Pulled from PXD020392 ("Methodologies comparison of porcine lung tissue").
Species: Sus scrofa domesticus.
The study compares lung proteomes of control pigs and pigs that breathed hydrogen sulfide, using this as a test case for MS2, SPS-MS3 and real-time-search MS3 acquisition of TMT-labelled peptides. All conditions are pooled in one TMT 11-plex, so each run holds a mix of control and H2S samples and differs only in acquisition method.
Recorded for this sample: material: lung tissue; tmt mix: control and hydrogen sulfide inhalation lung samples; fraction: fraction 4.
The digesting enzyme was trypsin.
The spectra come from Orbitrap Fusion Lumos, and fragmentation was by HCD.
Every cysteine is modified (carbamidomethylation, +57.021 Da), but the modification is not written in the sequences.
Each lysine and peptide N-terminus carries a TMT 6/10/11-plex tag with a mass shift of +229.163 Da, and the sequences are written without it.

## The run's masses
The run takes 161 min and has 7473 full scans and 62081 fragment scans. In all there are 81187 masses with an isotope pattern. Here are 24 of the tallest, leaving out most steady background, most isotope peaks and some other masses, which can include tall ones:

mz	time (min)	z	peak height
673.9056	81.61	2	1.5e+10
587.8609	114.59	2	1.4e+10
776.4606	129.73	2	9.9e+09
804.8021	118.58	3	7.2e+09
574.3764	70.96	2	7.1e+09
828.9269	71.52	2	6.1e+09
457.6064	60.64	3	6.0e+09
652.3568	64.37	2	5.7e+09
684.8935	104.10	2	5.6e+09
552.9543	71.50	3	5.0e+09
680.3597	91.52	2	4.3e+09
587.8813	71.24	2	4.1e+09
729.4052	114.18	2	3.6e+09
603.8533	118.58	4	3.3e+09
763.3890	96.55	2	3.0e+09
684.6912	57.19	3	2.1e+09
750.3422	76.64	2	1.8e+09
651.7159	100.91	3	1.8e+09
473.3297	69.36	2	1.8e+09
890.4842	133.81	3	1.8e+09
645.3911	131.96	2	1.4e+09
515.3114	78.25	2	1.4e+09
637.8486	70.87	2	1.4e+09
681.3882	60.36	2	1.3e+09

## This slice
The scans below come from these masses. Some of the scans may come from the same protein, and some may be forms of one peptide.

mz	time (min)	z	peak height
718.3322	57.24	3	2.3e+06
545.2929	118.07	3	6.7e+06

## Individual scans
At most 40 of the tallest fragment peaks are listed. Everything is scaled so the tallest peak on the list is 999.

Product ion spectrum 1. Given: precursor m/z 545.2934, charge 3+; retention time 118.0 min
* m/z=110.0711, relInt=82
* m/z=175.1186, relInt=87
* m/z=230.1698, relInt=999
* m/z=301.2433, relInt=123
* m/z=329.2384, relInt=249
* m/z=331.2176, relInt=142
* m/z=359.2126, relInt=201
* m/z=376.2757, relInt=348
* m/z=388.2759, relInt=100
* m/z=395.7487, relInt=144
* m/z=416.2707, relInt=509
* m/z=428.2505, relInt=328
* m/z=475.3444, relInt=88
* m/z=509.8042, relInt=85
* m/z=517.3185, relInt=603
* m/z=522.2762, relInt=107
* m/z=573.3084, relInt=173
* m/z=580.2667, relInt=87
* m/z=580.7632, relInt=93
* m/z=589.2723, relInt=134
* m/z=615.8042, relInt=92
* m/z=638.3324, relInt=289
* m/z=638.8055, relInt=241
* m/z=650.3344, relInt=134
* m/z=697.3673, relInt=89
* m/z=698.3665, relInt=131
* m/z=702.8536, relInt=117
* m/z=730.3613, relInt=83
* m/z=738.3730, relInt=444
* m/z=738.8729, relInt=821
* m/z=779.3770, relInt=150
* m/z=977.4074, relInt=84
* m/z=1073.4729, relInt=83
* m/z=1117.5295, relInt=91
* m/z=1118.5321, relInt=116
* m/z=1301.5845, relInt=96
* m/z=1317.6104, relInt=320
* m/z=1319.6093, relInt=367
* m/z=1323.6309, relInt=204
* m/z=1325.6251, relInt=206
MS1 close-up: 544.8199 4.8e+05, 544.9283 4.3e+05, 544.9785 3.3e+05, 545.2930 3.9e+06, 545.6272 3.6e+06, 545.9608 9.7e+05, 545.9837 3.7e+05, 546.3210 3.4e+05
Ion assignments:
y1 +K 376.2757
y8 2+ 638.3324
b1 +E 359.2126
b2 +Y 522.2762
b3 +Q 650.3344
a1 331.2176
cleaved tag 230.1698
Best hit: EYQSFPYNK
Certainty: toss-up

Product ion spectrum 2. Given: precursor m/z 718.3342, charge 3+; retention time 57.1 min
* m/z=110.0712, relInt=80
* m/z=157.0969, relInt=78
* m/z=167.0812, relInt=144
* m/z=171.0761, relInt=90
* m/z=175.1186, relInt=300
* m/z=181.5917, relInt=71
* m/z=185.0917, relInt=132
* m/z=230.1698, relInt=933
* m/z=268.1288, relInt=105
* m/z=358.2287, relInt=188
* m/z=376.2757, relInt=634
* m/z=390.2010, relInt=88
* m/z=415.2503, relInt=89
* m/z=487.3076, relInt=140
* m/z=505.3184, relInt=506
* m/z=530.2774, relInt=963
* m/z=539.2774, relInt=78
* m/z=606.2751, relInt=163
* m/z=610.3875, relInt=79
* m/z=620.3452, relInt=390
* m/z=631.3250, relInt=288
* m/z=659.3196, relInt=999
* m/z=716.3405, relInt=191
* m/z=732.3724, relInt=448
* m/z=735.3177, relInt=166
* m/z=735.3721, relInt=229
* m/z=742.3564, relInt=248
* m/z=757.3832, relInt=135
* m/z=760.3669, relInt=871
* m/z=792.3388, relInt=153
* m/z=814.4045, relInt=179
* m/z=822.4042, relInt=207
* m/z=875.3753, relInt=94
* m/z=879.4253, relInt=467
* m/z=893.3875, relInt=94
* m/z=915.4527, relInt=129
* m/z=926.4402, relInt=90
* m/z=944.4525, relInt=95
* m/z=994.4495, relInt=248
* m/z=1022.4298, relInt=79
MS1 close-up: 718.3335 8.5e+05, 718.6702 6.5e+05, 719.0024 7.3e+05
Ion assignments:
y1 +R 175.1186
y7 757.3832
y8 +G 814.4045
y9 +T 915.4527
b1 +C 390.2010
b3 +SE 606.2751
b4 +E 735.3177
b5 +G 792.3388
b6 +T 893.3875
b7 +E 1022.4298
b6-H2O 875.3753
cleaved tag 230.1698
Best hit: CSEEGTENTTGPPSSVDR selected as M+1
Certainty: very likely

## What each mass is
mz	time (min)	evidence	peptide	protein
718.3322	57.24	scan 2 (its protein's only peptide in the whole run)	CSEEGTENTTGPPSSVDR selected as M+1	ITPRID2 (rests on one peptide)
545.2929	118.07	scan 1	EYQSFPYNK (only a guess)	L3MBTL3, if the peptide is right